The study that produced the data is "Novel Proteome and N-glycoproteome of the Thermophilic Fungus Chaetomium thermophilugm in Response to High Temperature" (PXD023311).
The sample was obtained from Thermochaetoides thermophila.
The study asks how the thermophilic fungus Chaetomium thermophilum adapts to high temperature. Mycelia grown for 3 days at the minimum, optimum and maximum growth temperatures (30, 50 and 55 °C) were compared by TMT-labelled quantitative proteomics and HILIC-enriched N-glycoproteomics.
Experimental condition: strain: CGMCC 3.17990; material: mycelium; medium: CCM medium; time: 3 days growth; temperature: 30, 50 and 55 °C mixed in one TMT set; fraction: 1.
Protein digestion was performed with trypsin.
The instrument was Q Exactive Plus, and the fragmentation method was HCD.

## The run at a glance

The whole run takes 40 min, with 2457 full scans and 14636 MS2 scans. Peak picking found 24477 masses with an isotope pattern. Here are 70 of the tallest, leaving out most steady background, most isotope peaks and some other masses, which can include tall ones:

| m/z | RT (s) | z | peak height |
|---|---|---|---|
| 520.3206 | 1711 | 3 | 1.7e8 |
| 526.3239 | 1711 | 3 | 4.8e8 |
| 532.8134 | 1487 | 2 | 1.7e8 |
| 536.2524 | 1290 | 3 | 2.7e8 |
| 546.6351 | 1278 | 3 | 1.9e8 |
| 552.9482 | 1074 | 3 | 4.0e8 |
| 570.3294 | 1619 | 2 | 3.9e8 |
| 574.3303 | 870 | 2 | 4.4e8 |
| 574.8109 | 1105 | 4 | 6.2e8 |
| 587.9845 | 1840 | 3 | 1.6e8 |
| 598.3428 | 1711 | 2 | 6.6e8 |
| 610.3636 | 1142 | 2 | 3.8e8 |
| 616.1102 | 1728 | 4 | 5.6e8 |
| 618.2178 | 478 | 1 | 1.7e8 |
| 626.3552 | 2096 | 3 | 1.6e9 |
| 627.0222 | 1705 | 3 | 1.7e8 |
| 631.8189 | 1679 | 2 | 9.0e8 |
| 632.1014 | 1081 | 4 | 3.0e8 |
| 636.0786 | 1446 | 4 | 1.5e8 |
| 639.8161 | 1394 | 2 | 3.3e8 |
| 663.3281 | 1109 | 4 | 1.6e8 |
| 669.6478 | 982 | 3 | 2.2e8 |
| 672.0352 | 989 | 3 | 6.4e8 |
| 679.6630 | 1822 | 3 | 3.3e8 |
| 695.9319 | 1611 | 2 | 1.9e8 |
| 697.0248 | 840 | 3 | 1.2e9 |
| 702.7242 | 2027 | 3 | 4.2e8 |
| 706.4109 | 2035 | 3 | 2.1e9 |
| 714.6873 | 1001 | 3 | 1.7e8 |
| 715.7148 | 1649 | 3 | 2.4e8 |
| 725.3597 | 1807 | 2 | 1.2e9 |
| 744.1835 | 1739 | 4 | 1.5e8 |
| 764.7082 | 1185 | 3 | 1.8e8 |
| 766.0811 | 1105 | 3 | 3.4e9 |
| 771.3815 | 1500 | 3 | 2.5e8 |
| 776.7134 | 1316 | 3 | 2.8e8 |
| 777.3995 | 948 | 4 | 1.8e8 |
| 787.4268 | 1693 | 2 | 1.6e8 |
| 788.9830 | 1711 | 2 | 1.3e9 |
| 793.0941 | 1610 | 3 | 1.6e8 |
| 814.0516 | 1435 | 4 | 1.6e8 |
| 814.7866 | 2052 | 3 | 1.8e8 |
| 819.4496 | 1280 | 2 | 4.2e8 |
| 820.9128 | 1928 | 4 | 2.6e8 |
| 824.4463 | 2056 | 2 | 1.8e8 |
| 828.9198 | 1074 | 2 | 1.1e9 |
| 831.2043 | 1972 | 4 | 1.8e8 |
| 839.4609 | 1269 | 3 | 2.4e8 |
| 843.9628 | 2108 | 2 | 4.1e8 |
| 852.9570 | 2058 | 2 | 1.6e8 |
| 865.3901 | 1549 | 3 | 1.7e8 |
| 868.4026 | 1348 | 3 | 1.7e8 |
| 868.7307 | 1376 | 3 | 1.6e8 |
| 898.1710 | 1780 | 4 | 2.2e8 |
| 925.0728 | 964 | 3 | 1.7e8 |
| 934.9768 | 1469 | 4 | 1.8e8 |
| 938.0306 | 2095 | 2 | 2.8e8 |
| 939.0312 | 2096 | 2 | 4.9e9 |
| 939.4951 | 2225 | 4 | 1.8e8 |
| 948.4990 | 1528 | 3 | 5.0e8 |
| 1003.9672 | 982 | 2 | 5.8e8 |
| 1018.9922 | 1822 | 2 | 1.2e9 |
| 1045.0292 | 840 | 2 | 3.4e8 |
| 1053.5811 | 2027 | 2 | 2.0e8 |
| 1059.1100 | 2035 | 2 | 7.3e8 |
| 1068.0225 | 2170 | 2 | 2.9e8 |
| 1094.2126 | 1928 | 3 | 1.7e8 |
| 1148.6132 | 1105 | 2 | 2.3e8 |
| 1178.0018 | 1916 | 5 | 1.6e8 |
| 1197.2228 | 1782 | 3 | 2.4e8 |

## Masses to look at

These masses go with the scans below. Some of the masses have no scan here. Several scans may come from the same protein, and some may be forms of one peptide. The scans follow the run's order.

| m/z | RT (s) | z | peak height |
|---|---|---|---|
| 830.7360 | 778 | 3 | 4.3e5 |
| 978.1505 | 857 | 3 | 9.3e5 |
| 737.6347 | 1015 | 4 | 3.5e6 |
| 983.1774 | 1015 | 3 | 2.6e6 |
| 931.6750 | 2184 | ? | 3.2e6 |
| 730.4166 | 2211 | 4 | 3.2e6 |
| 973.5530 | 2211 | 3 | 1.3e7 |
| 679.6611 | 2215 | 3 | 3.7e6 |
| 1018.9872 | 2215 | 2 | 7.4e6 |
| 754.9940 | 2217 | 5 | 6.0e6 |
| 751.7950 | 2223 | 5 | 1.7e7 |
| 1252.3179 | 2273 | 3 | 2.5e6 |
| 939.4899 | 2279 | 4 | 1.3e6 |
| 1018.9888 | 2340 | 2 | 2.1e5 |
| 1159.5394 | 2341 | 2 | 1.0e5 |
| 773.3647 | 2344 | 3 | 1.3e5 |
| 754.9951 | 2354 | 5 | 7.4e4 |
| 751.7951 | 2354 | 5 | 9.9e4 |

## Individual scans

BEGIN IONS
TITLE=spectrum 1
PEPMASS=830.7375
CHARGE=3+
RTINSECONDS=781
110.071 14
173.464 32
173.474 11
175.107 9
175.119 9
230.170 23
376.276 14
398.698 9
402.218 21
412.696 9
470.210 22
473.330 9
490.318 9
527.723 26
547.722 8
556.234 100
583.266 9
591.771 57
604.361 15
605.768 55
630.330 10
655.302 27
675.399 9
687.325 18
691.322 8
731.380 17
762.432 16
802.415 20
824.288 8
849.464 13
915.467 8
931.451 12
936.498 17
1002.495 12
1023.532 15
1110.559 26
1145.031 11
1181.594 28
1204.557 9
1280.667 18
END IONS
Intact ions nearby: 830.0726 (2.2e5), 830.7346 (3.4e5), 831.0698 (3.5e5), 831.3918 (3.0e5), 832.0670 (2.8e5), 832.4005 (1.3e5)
Call: (tmt)-GN(deam)GNNHDDGVVASSSSSANNK(tmt)
Match confidence: 0.95
Not ruled out: none close
Protein: Nudix hydrolase domain-containing protein (CTHT_0071040, G0SFJ3, Chaetomium thermophilum)
Identified fragments:
- 376.276: y1 +K(tmt)
- 490.318: y2 +N
- 604.361: y3 +N
- 675.399: y4 +A
- 762.432: y5 +S
- 849.464: y6 +S
- 936.498: y7 +S
- 1023.532: y8 +S
- 1110.559: y9 +S
- 1181.594: y10 +A
- 1280.667: y11 +V
- 402.218: b2 +(tmt)-GN(deam)
- 687.325: b5 +GNN
- 412.696: b6++ +H
- 470.210: b7++ +D
- 527.723: b8++ +D
- 556.234: b9++ +G
- 605.768: b10++ +V
- 655.302: b11++ +V
- 547.722: b9-NH3++
- 110.071: imm H
- 230.170: whole tag

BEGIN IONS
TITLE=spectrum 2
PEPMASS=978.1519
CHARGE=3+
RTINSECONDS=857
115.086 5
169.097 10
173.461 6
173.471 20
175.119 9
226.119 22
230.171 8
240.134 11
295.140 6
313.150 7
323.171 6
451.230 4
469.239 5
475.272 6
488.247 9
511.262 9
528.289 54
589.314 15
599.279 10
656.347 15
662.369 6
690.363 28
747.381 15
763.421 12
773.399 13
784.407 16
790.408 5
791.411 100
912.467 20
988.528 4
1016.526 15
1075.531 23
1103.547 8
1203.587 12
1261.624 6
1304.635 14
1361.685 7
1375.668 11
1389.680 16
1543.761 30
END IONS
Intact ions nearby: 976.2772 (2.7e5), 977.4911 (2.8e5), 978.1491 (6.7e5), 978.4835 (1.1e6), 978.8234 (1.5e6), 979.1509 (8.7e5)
Call: (tmt)-SSANTTPQSTGQPAATQYQQQPQQR
Match confidence: 0.99
Not ruled out: none close
Protein: Nudix hydrolase domain-containing protein (CTHT_0071040, G0SFJ3, Chaetomium thermophilum)
Identified fragments:
- 175.119: y1 +R
- 528.289: y4 +PQQ
- 656.347: y5 +Q
- 784.407: y6 +Q
- 912.467: y7 +Q
- 1075.531: y8 +Y
- 1203.587: y9 +Q
- 1304.635: y10 +T
- 1375.668: y11 +A
- 1543.761: y13 +PA
- 475.272: b3 +(tmt)-SSA
- 589.314: b4 +N
- 690.363: b5 +T
- 791.411: b6 +T
- 1016.526: b8 +PQ
- 1103.547: b9 +S
- 1261.624: b11 +TG
- 1389.680: b12 +Q
- 511.262: y4-NH3
- 773.399: b6-H2O
- 662.369: a5
- 988.528: a8
- 1361.685: a12
- 169.097: int(PA)
- 226.119: int(PQ)
- 240.134: int(PAA)
- 295.140: int(PQS-H2O)
- 313.150: int(PQS)
- 469.239: int(PAATQ)
- 599.279: int(PQSTGQ)
- 230.171: whole tag

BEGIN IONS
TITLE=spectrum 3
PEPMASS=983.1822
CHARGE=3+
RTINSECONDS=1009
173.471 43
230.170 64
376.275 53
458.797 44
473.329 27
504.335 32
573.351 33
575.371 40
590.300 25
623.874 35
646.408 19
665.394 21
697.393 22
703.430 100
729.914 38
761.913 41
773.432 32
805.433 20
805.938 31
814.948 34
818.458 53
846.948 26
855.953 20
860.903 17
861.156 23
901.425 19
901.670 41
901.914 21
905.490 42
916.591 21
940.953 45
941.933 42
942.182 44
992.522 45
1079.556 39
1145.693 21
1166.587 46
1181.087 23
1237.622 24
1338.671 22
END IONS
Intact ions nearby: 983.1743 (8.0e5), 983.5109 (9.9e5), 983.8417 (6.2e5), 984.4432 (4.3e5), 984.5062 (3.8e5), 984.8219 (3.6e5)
Call: (tmt)-LK(tmt)TDSAATM(ox)ESTASSSSN(deam)GAAQK(tmt)
Match confidence: 0.99
Not ruled out: none close
Protein: Deoxyuridine 5'-triphosphate nucleotidohydrolase (CTHT_0061030, G0SF72, Chaetomium thermophilum)
Identified fragments:
- 376.275: y1 +K(tmt)
- 504.335: y2 +Q
- 575.371: y3 +A
- 646.408: y4 +A
- 703.430: y5 +G
- 818.458: y6 +N(deam)
- 905.490: y7 +S
- 992.522: y8 +S
- 1079.556: y9 +S
- 1166.587: y10 +S
- 1237.622: y11 +A
- 1338.671: y12 +T
- 901.914: y16++
- 916.591: b4
- 458.797: b4++
- 1145.693: b7 +SAA
- 573.351: b7++
- 623.874: b8++ +T
- 697.393: b9++ +M(ox)
- 761.913: b10++ +E
- 805.433: b11++ +S
- 855.953: b12++ +T
- 846.948: b12-H2O++
- 230.170: whole tag
- 805.938: b11++ M+1

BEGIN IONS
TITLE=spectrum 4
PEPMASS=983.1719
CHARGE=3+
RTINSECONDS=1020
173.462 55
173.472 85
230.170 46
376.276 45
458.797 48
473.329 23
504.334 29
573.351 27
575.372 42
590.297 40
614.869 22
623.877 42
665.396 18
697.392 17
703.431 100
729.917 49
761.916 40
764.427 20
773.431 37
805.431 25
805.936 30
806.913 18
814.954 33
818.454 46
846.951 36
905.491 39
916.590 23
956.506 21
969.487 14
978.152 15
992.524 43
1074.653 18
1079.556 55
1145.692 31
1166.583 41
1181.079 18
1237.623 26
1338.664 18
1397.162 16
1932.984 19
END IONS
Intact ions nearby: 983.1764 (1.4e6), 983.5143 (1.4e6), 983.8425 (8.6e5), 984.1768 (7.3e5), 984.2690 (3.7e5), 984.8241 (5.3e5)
The same precursor as scan 3 and at about the same time. Shared peaks include scan 3's y5, y6, y7, y8, y9, y10, y11 and y12.
Call: (tmt)-LK(tmt)TDSAATM(ox)ESTASSSSN(deam)GAAQK(tmt)
Match confidence: 0.99
Not ruled out: none close
Protein: Deoxyuridine 5'-triphosphate nucleotidohydrolase (CTHT_0061030, G0SF72, Chaetomium thermophilum)
Identified fragments:
- 376.276: y1 +K(tmt)
- 504.334: y2 +Q
- 575.372: y3 +A
- 703.431: y5 +GA
- 818.454: y6 +N(deam)
- 905.491: y7 +S
- 992.524: y8 +S
- 1079.556: y9 +S
- 1166.583: y10 +S
- 1237.623: y11 +A
- 1338.664: y12 +T
- 916.590: b4
- 458.797: b4++
- 1074.653: b6 +SA
- 1145.692: b7 +A
- 573.351: b7++
- 623.877: b8++ +T
- 697.392: b9++ +M(ox)
- 761.916: b10++ +E
- 805.431: b11++ +S
- 614.869: b8-H2O++
- 846.951: b12-H2O++
- 230.170: whole tag
- 805.936: b11++ M+1

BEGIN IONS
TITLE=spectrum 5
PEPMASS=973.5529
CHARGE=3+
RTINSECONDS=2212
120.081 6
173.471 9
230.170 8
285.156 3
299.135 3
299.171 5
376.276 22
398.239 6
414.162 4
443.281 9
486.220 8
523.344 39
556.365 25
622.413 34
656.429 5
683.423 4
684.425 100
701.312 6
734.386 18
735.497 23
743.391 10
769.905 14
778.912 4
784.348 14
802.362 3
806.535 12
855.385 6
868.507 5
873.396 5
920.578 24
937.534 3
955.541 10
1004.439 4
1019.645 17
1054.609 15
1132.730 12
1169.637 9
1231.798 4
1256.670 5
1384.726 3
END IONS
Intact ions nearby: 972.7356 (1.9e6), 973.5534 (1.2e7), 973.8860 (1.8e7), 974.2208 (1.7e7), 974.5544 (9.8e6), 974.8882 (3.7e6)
Call: (tmt)-NVLQPSSVDSQTAMVLVNAIVFK(tmt)
Match confidence: 0.99
Not ruled out: none close
Protein: Ovalbumin (SERPINB14, P01012, Gallus gallus), a common contaminant
Identified fragments:
- 376.276: y1 +K(tmt)
- 523.344: y2 +F
- 622.413: y3 +V
- 735.497: y4 +I
- 806.535: y5 +A
- 920.578: y6 +N
- 1019.645: y7 +V
- 1132.730: y8 +L
- 1231.798: y9 +V
- 443.281: b2 +(tmt)-NV
- 556.365: b3 +L
- 684.425: b4 +Q
- 868.507: b6 +PS
- 955.541: b7 +S
- 1054.609: b8 +V
- 1169.637: b9 +D
- 1256.670: b10 +S
- 1384.726: b11 +Q
- 937.534: b7-H2O
- 656.429: a4
- 285.156: int(VNA)
- 299.171: int(NAI)
- 398.239: int(LVNA)
- 486.220: int(PSSVD)
- 120.081: imm F
- 230.170: whole tag

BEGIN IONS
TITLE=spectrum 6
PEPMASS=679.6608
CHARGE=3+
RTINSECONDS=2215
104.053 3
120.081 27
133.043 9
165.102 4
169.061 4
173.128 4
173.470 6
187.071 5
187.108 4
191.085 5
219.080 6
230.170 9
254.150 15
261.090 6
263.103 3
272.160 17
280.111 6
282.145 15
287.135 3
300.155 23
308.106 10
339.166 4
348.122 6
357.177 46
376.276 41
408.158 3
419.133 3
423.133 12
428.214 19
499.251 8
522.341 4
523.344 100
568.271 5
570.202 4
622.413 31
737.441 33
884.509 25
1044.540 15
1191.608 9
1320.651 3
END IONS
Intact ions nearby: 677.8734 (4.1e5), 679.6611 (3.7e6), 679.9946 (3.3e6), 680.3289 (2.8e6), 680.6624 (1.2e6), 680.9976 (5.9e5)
Call: (ac)-GSIGAASMEFC(cam)FDVFK(tmt)
Match confidence: 0.99
Not ruled out: none close
Protein: Ovalbumin (SERPINB14, P01012, Gallus gallus), a common contaminant
Identified fragments:
- 376.276: y1 +K(tmt)
- 523.344: y2 +F
- 622.413: y3 +V
- 737.441: y4 +D
- 884.509: y5 +F
- 1044.540: y6 +C(cam)
- 1191.608: y7 +F
- 1320.651: y8 +E
- 187.071: b2 +(ac)-GS
- 300.155: b3 +I
- 357.177: b4 +G
- 428.214: b5 +A
- 499.251: b6 +A
- 169.061: b2-H2O
- 282.145: b3-H2O
- 339.166: b4-H2O
- 568.271: b7-H2O
- 272.160: a3
- 191.085: int(SM-CO)
- 219.080: int(SM)
- 261.090: int(ME)
- 263.103: int(FD)
- 280.111: int(FC(cam)-CO)
- 287.135: int(GAAS)
- 308.106: int(FC(cam))
- 348.122: int(SME)
- 408.158: int(MEF)
- 423.133: int(C(cam)FD)
- 570.202: int(FC(cam)FD)
- 104.053: imm M
- 120.081: imm F
- 133.043: imm C(cam)
- 230.170: whole tag

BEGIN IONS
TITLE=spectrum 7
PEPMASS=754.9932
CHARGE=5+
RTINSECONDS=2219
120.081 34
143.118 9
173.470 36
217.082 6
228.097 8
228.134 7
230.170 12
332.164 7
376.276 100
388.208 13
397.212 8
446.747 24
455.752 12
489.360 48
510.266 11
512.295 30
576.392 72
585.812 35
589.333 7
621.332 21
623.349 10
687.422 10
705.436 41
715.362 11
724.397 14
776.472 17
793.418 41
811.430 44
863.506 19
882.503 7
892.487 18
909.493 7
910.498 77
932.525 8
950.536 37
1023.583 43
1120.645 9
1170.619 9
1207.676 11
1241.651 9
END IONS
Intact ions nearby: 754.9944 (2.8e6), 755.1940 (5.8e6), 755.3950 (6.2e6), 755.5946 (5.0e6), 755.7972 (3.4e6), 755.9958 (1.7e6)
Call: (tmt)-YN(deam)LTSVLM(ox)AMGITDVFSSSANLSGISSAESLK(tmt) at M+2
Match confidence: 0.30
Not ruled out: (tmt)-YNLTSVLM(ox)AMGITDVFSSSAN(deam)LSGISSAESLK(tmt) at M+2 (prob. 0.30); (tmt)-YNLTSVLM(ox)AMGITDVFSSSANLSGISSAESLK(tmt) at M+3 (prob. 0.15); (tmt)-YNLTSVLMAM(ox)GITDVFSSSANLSGISSAESLK(tmt) at M+3 (prob. 0.10)
Protein: Ovalbumin (SERPINB14, P01012, Gallus gallus), a common contaminant
Identified fragments, taking the likeliest candidate:
- 376.276: y1 +K(tmt)
- 489.360: y2 +L
- 576.392: y3 +S
- 705.436: y4 +E
- 776.472: y5 +A
- 863.506: y6 +S
- 950.536: y7 +S
- 1120.645: y9 +GI
- 1207.676: y10 +S
- 687.422: y4-H2O
- 932.525: y7-H2O
- 217.082: int(TD)
- 228.134: int(NL)
- 332.164: int(LM(ox)A)
- 120.081: imm F
- 230.170: whole tag

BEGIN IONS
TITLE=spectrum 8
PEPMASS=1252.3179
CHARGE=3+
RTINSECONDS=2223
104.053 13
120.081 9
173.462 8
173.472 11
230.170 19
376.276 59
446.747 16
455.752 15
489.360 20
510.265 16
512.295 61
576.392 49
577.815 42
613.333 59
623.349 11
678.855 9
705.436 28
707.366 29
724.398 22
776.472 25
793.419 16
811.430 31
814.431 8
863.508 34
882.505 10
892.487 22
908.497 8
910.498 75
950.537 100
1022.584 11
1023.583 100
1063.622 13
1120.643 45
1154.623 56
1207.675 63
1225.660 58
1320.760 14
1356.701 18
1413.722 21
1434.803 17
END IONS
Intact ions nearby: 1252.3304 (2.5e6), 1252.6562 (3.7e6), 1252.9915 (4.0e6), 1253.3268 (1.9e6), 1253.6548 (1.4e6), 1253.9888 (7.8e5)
Call: (tmt)-YN(deam)LTSVLMAMGITDVFSSSANLSGISSAESLK(tmt) at M+2
Match confidence: 0.85
Not ruled out: none close
Protein: Ovalbumin (SERPINB14, P01012, Gallus gallus), a common contaminant
Identified fragments:
- 376.276: y1 +K(tmt)
- 489.360: y2 +L
- 576.392: y3 +S
- 705.436: y4 +E
- 776.472: y5 +A
- 863.508: y6 +S
- 950.537: y7 +S
- 1063.622: y8 +I
- 1120.643: y9 +G
- 1207.675: y10 +S
- 1320.760: y11 +L
- 1434.803: y12 +N
- 908.497: b6
- 104.053: imm M
- 120.081: imm F
- 230.170: whole tag

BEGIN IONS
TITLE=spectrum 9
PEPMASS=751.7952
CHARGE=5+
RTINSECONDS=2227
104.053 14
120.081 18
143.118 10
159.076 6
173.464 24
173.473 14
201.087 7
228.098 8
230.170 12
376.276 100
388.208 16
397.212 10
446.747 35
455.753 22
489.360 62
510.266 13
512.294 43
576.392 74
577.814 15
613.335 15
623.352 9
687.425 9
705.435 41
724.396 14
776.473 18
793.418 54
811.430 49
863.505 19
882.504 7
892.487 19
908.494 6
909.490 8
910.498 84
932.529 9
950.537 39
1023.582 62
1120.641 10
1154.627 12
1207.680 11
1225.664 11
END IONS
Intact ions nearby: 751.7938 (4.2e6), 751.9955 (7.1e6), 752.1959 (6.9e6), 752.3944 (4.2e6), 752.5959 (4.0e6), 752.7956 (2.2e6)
Call: (tmt)-YN(deam)LTSVLMAMGITDVFSSSANLSGISSAESLK(tmt) at M+2
Match confidence: 0.75
Not ruled out: (tmt)-YNLTSVLMAMGITDVFSSSAN(deam)LSGISSAESLK(tmt) at M+2 (prob. 0.05); (tmt)-YNLTSVLMAMGITDVFSSSANLSGISSAESLK(tmt) at M+3 (prob. 0.05)
Protein: Ovalbumin (SERPINB14, P01012, Gallus gallus), a common contaminant
Identified fragments, taking the likeliest candidate:
- 376.276: y1 +K(tmt)
- 489.360: y2 +L
- 576.392: y3 +S
- 705.435: y4 +E
- 776.473: y5 +A
- 863.505: y6 +S
- 950.537: y7 +S
- 1120.641: y9 +GI
- 1207.680: y10 +S
- 908.494: b6
- 687.425: y4-H2O
- 932.529: y7-H2O
- 159.076: int(SA)
- 201.087: int(AE)
- 104.053: imm M
- 120.081: imm F
- 230.170: whole tag
- 909.490: b6 M+1
- 910.498: b6 M+2

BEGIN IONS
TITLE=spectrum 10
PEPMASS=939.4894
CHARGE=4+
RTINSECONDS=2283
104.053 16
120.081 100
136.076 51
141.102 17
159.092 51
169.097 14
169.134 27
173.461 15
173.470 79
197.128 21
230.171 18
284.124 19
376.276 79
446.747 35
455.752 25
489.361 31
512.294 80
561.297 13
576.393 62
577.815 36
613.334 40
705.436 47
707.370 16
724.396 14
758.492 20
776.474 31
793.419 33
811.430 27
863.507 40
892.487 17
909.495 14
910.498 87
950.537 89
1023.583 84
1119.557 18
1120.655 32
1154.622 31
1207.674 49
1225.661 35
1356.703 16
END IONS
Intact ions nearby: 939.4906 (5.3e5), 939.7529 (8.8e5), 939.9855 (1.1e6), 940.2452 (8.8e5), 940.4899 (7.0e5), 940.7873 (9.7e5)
Call: (tmt)-YN(deam)LTSVLMAMGITDVFSSSANLSGISSAESLK(tmt) at M+2
Match confidence: 0.40
Not ruled out: (tmt)-YNLTSVLMAMGITDVFSSSAN(deam)LSGISSAESLK(tmt) at M+2 (prob. 0.30); (tmt)-YNLTSVLMAMGITDVFSSSANLSGISSAESLK(tmt) at M+3 (prob. 0.20)
Protein: Ovalbumin (SERPINB14, P01012, Gallus gallus), a common contaminant
Identified fragments, taking the likeliest candidate:
- 376.276: y1 +K(tmt)
- 489.361: y2 +L
- 576.393: y3 +S
- 705.436: y4 +E
- 776.474: y5 +A
- 863.507: y6 +S
- 950.537: y7 +S
- 1207.674: y10 +SGI
- 104.053: imm M
- 120.081: imm F
- 136.076: imm Y
- 230.171: whole tag

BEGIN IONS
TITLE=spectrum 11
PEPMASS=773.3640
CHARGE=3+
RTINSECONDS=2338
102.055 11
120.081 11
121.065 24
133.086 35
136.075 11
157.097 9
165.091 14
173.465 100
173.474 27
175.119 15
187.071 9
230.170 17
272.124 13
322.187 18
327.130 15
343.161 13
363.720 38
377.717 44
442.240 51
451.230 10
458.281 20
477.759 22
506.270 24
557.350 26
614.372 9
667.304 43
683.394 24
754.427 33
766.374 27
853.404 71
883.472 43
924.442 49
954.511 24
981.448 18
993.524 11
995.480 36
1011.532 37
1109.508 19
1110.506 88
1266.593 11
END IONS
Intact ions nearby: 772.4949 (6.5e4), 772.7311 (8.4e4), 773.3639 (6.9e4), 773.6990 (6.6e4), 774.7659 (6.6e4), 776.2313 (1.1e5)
Call: (tmt)-EVVGS(ph)AEAGVDAASVSEEFR
Match confidence: 0.99
Not ruled out: none close
Protein: Ovalbumin (SERPINB14, P01012, Gallus gallus), a common contaminant
Identified fragments:
- 175.119: y1 +R
- 322.187: y2 +F
- 451.230: y3 +E
- 667.304: y5 +SE
- 766.374: y6 +V
- 853.404: y7 +S
- 924.442: y8 +A
- 995.480: y9 +A
- 1110.506: y10 +D
- 1266.593: y12 +GV
- 458.281: b2 +(tmt)-EV
- 557.350: b3 +V
- 614.372: b4 +G
- 981.448: b7 +S(ph)AE
- 1109.508: b9 +AG
- 683.394: b5-H3PO4
- 754.427: b6-H3PO4
- 883.472: b7-H3PO4
- 954.511: b8-H3PO4
- 1011.532: b9-H3PO4
- 157.097: int(VG)
- 187.071: int(DA)
- 272.124: int(AEA)
- 343.161: int(AGVD)
- 102.055: imm E
- 120.081: imm F
- 230.170: whole tag

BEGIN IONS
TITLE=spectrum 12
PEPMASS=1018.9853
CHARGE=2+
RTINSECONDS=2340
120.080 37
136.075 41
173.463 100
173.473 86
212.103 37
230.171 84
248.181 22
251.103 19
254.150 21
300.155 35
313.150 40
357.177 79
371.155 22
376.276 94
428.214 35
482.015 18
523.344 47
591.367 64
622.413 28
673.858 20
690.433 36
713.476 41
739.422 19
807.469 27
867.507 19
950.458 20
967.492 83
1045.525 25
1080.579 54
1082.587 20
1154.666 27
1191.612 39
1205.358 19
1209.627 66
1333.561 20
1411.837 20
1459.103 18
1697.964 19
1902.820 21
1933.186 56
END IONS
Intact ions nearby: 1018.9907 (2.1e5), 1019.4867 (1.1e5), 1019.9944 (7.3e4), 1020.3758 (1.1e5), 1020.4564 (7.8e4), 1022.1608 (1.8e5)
The same neutral mass as scan 6, at another charge, but 2 min later. Recurring here: scan 6's b3, b4, b5, y1, y2, y3 and y7.
Call: (ac)-GSIGAASMEFC(cam)FDVFK(tmt)
Match confidence: 0.90
Not ruled out: none close
Protein: Ovalbumin (SERPINB14, P01012, Gallus gallus), a common contaminant
Identified fragments:
- 376.276: y1 +K(tmt)
- 523.344: y2 +F
- 622.413: y3 +V
- 1191.612: y7
- 300.155: b3 +(ac)-GSI
- 357.177: b4 +G
- 428.214: b5 +A
- 120.080: imm F
- 230.171: whole tag

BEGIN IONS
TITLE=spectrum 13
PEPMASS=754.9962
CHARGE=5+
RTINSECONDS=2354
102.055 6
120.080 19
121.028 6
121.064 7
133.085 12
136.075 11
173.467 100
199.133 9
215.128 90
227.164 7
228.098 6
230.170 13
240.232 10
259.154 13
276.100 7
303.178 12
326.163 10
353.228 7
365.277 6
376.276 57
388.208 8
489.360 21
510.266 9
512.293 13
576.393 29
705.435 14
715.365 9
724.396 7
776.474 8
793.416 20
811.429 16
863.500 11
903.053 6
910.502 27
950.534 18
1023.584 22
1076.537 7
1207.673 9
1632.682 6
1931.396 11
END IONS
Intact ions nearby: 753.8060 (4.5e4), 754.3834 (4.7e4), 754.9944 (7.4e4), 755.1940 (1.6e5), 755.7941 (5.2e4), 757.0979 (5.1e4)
Call: (tmt)-YNLTSVLM(ox)AMGITDVFSSSANLSGISSAESLK(tmt) at M+3
Match confidence: 0.40
Not ruled out: (tmt)-YNLTSVLMAM(ox)GITDVFSSSANLSGISSAESLK(tmt) at M+3 (prob. 0.25); (tmt)-YN(deam)LTSVLM(ox)AMGITDVFSSSANLSGISSAESLK(tmt) at M+2 (prob. 0.15); (tmt)-YNLTSVLM(ox)AMGITDVFSSSAN(deam)LSGISSAESLK(tmt) at M+2 (prob. 0.10)
Protein: Ovalbumin (SERPINB14, P01012, Gallus gallus), a common contaminant
Identified fragments, taking the likeliest candidate:
- 376.276: y1 +K(tmt)
- 489.360: y2 +L
- 576.393: y3 +S
- 705.435: y4 +E
- 776.474: y5 +A
- 863.500: y6 +S
- 950.534: y7 +S
- 1207.673: y10 +SGI
- 102.055: imm E
- 120.080: imm F
- 136.075: imm Y
- 230.170: whole tag

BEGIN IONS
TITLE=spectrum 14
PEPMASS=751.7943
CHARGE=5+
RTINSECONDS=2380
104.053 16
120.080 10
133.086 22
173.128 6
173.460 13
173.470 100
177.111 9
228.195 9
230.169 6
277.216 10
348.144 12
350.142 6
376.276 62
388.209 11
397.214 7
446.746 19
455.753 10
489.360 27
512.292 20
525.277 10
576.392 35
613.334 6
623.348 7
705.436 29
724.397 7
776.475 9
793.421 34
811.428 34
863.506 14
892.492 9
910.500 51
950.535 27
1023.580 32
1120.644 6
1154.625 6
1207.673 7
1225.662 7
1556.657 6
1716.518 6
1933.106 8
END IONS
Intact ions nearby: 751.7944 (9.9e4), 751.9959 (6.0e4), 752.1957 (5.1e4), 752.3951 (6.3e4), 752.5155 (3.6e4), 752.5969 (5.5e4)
Call: (tmt)-YN(deam)LTSVLMAMGITDVFSSSANLSGISSAESLK(tmt) at M+2
Match confidence: 0.35
Not ruled out: (tmt)-YNLTSVLMAMGITDVFSSSAN(deam)LSGISSAESLK(tmt) at M+2 (prob. 0.30); (tmt)-YNLTSVLMAMGITDVFSSSANLSGISSAESLK(tmt) at M+3 (prob. 0.20)
Protein: Ovalbumin (SERPINB14, P01012, Gallus gallus), a common contaminant
Identified fragments, taking the likeliest candidate:
- 376.276: y1 +K(tmt)
- 489.360: y2 +L
- 576.392: y3 +S
- 705.436: y4 +E
- 776.475: y5 +A
- 863.506: y6 +S
- 950.535: y7 +S
- 1120.644: y9 +GI
- 1207.673: y10 +S
- 104.053: imm M
- 120.080: imm F
- 230.169: whole tag

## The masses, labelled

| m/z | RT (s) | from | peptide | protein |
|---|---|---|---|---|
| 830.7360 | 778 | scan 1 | (tmt)-GN(deam)GNNHDDGVVASSSSSANNK(tmt) | Nudix hydrolase domain-containing protein (G0SFJ3) |
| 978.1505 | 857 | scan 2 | (tmt)-SSANTTPQSTGQPAATQYQQQPQQR | Nudix hydrolase domain-containing protein (G0SFJ3) |
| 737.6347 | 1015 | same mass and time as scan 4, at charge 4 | (tmt)-LK(tmt)TDSAATM(ox)ESTASSSSN(deam)GAAQK(tmt) | Deoxyuridine 5'-triphosphate nucleotidohydrolase (G0SF72) |
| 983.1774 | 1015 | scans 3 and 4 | (tmt)-LK(tmt)TDSAATM(ox)ESTASSSSN(deam)GAAQK(tmt) | Deoxyuridine 5'-triphosphate nucleotidohydrolase (G0SF72) |
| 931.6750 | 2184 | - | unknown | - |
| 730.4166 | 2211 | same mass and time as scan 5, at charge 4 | (tmt)-NVLQPSSVDSQTAMVLVNAIVFK(tmt) | SERPINB14 of Gallus gallus, a contaminant |
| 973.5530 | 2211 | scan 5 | (tmt)-NVLQPSSVDSQTAMVLVNAIVFK(tmt) | SERPINB14 of Gallus gallus, a contaminant |
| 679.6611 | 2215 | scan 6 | (ac)-GSIGAASMEFC(cam)FDVFK(tmt) | SERPINB14 of Gallus gallus, a contaminant |
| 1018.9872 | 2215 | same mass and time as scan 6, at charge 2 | (ac)-GSIGAASMEFC(cam)FDVFK(tmt) | SERPINB14 of Gallus gallus, a contaminant |
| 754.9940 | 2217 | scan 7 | (tmt)-YN(deam)LTSVLM(ox)AMGITDVFSSSANLSGISSAESLK(tmt) at M+2 (modification uncertain) | SERPINB14 of Gallus gallus, a contaminant |
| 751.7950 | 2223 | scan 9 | (tmt)-YN(deam)LTSVLMAMGITDVFSSSANLSGISSAESLK(tmt) at M+2 (uncertain) | SERPINB14 of Gallus gallus, a contaminant |
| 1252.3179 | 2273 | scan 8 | (tmt)-YN(deam)LTSVLMAMGITDVFSSSANLSGISSAESLK(tmt) at M+2 | SERPINB14 of Gallus gallus, a contaminant |
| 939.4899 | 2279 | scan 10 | (tmt)-YN(deam)LTSVLMAMGITDVFSSSANLSGISSAESLK(tmt) at M+2 (uncertain) | SERPINB14 of Gallus gallus, a contaminant |
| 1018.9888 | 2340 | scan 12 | (ac)-GSIGAASMEFC(cam)FDVFK(tmt) | SERPINB14 of Gallus gallus, a contaminant |
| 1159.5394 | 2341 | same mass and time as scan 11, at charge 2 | (tmt)-EVVGS(ph)AEAGVDAASVSEEFR | SERPINB14 of Gallus gallus, a contaminant |
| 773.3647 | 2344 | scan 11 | (tmt)-EVVGS(ph)AEAGVDAASVSEEFR | SERPINB14 of Gallus gallus, a contaminant |
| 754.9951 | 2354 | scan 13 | (tmt)-YNLTSVLM(ox)AMGITDVFSSSANLSGISSAESLK(tmt) at M+3 (modification uncertain) | SERPINB14 of Gallus gallus, a contaminant |
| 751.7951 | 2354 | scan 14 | (tmt)-YN(deam)LTSVLMAMGITDVFSSSANLSGISSAESLK(tmt) at M+2 (uncertain) | SERPINB14 of Gallus gallus, a contaminant |

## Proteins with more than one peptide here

- Scans 1 and 2: 2 peptides of Nudix hydrolase domain-containing protein (CTHT_0071040, G0SFJ3, Chaetomium thermophilum). These scans cover residues 217-237 and 1006-1030 of its 1180 residues.
- Scans 5, 6, 7, 8, 9, 10, 11, 12, 13 and 14: 4 peptides of Ovalbumin (SERPINB14, P01012, Gallus gallus), a common contaminant. These scans cover residues 2-17, 160-182, 292-323 and 341-360 of its 386 residues.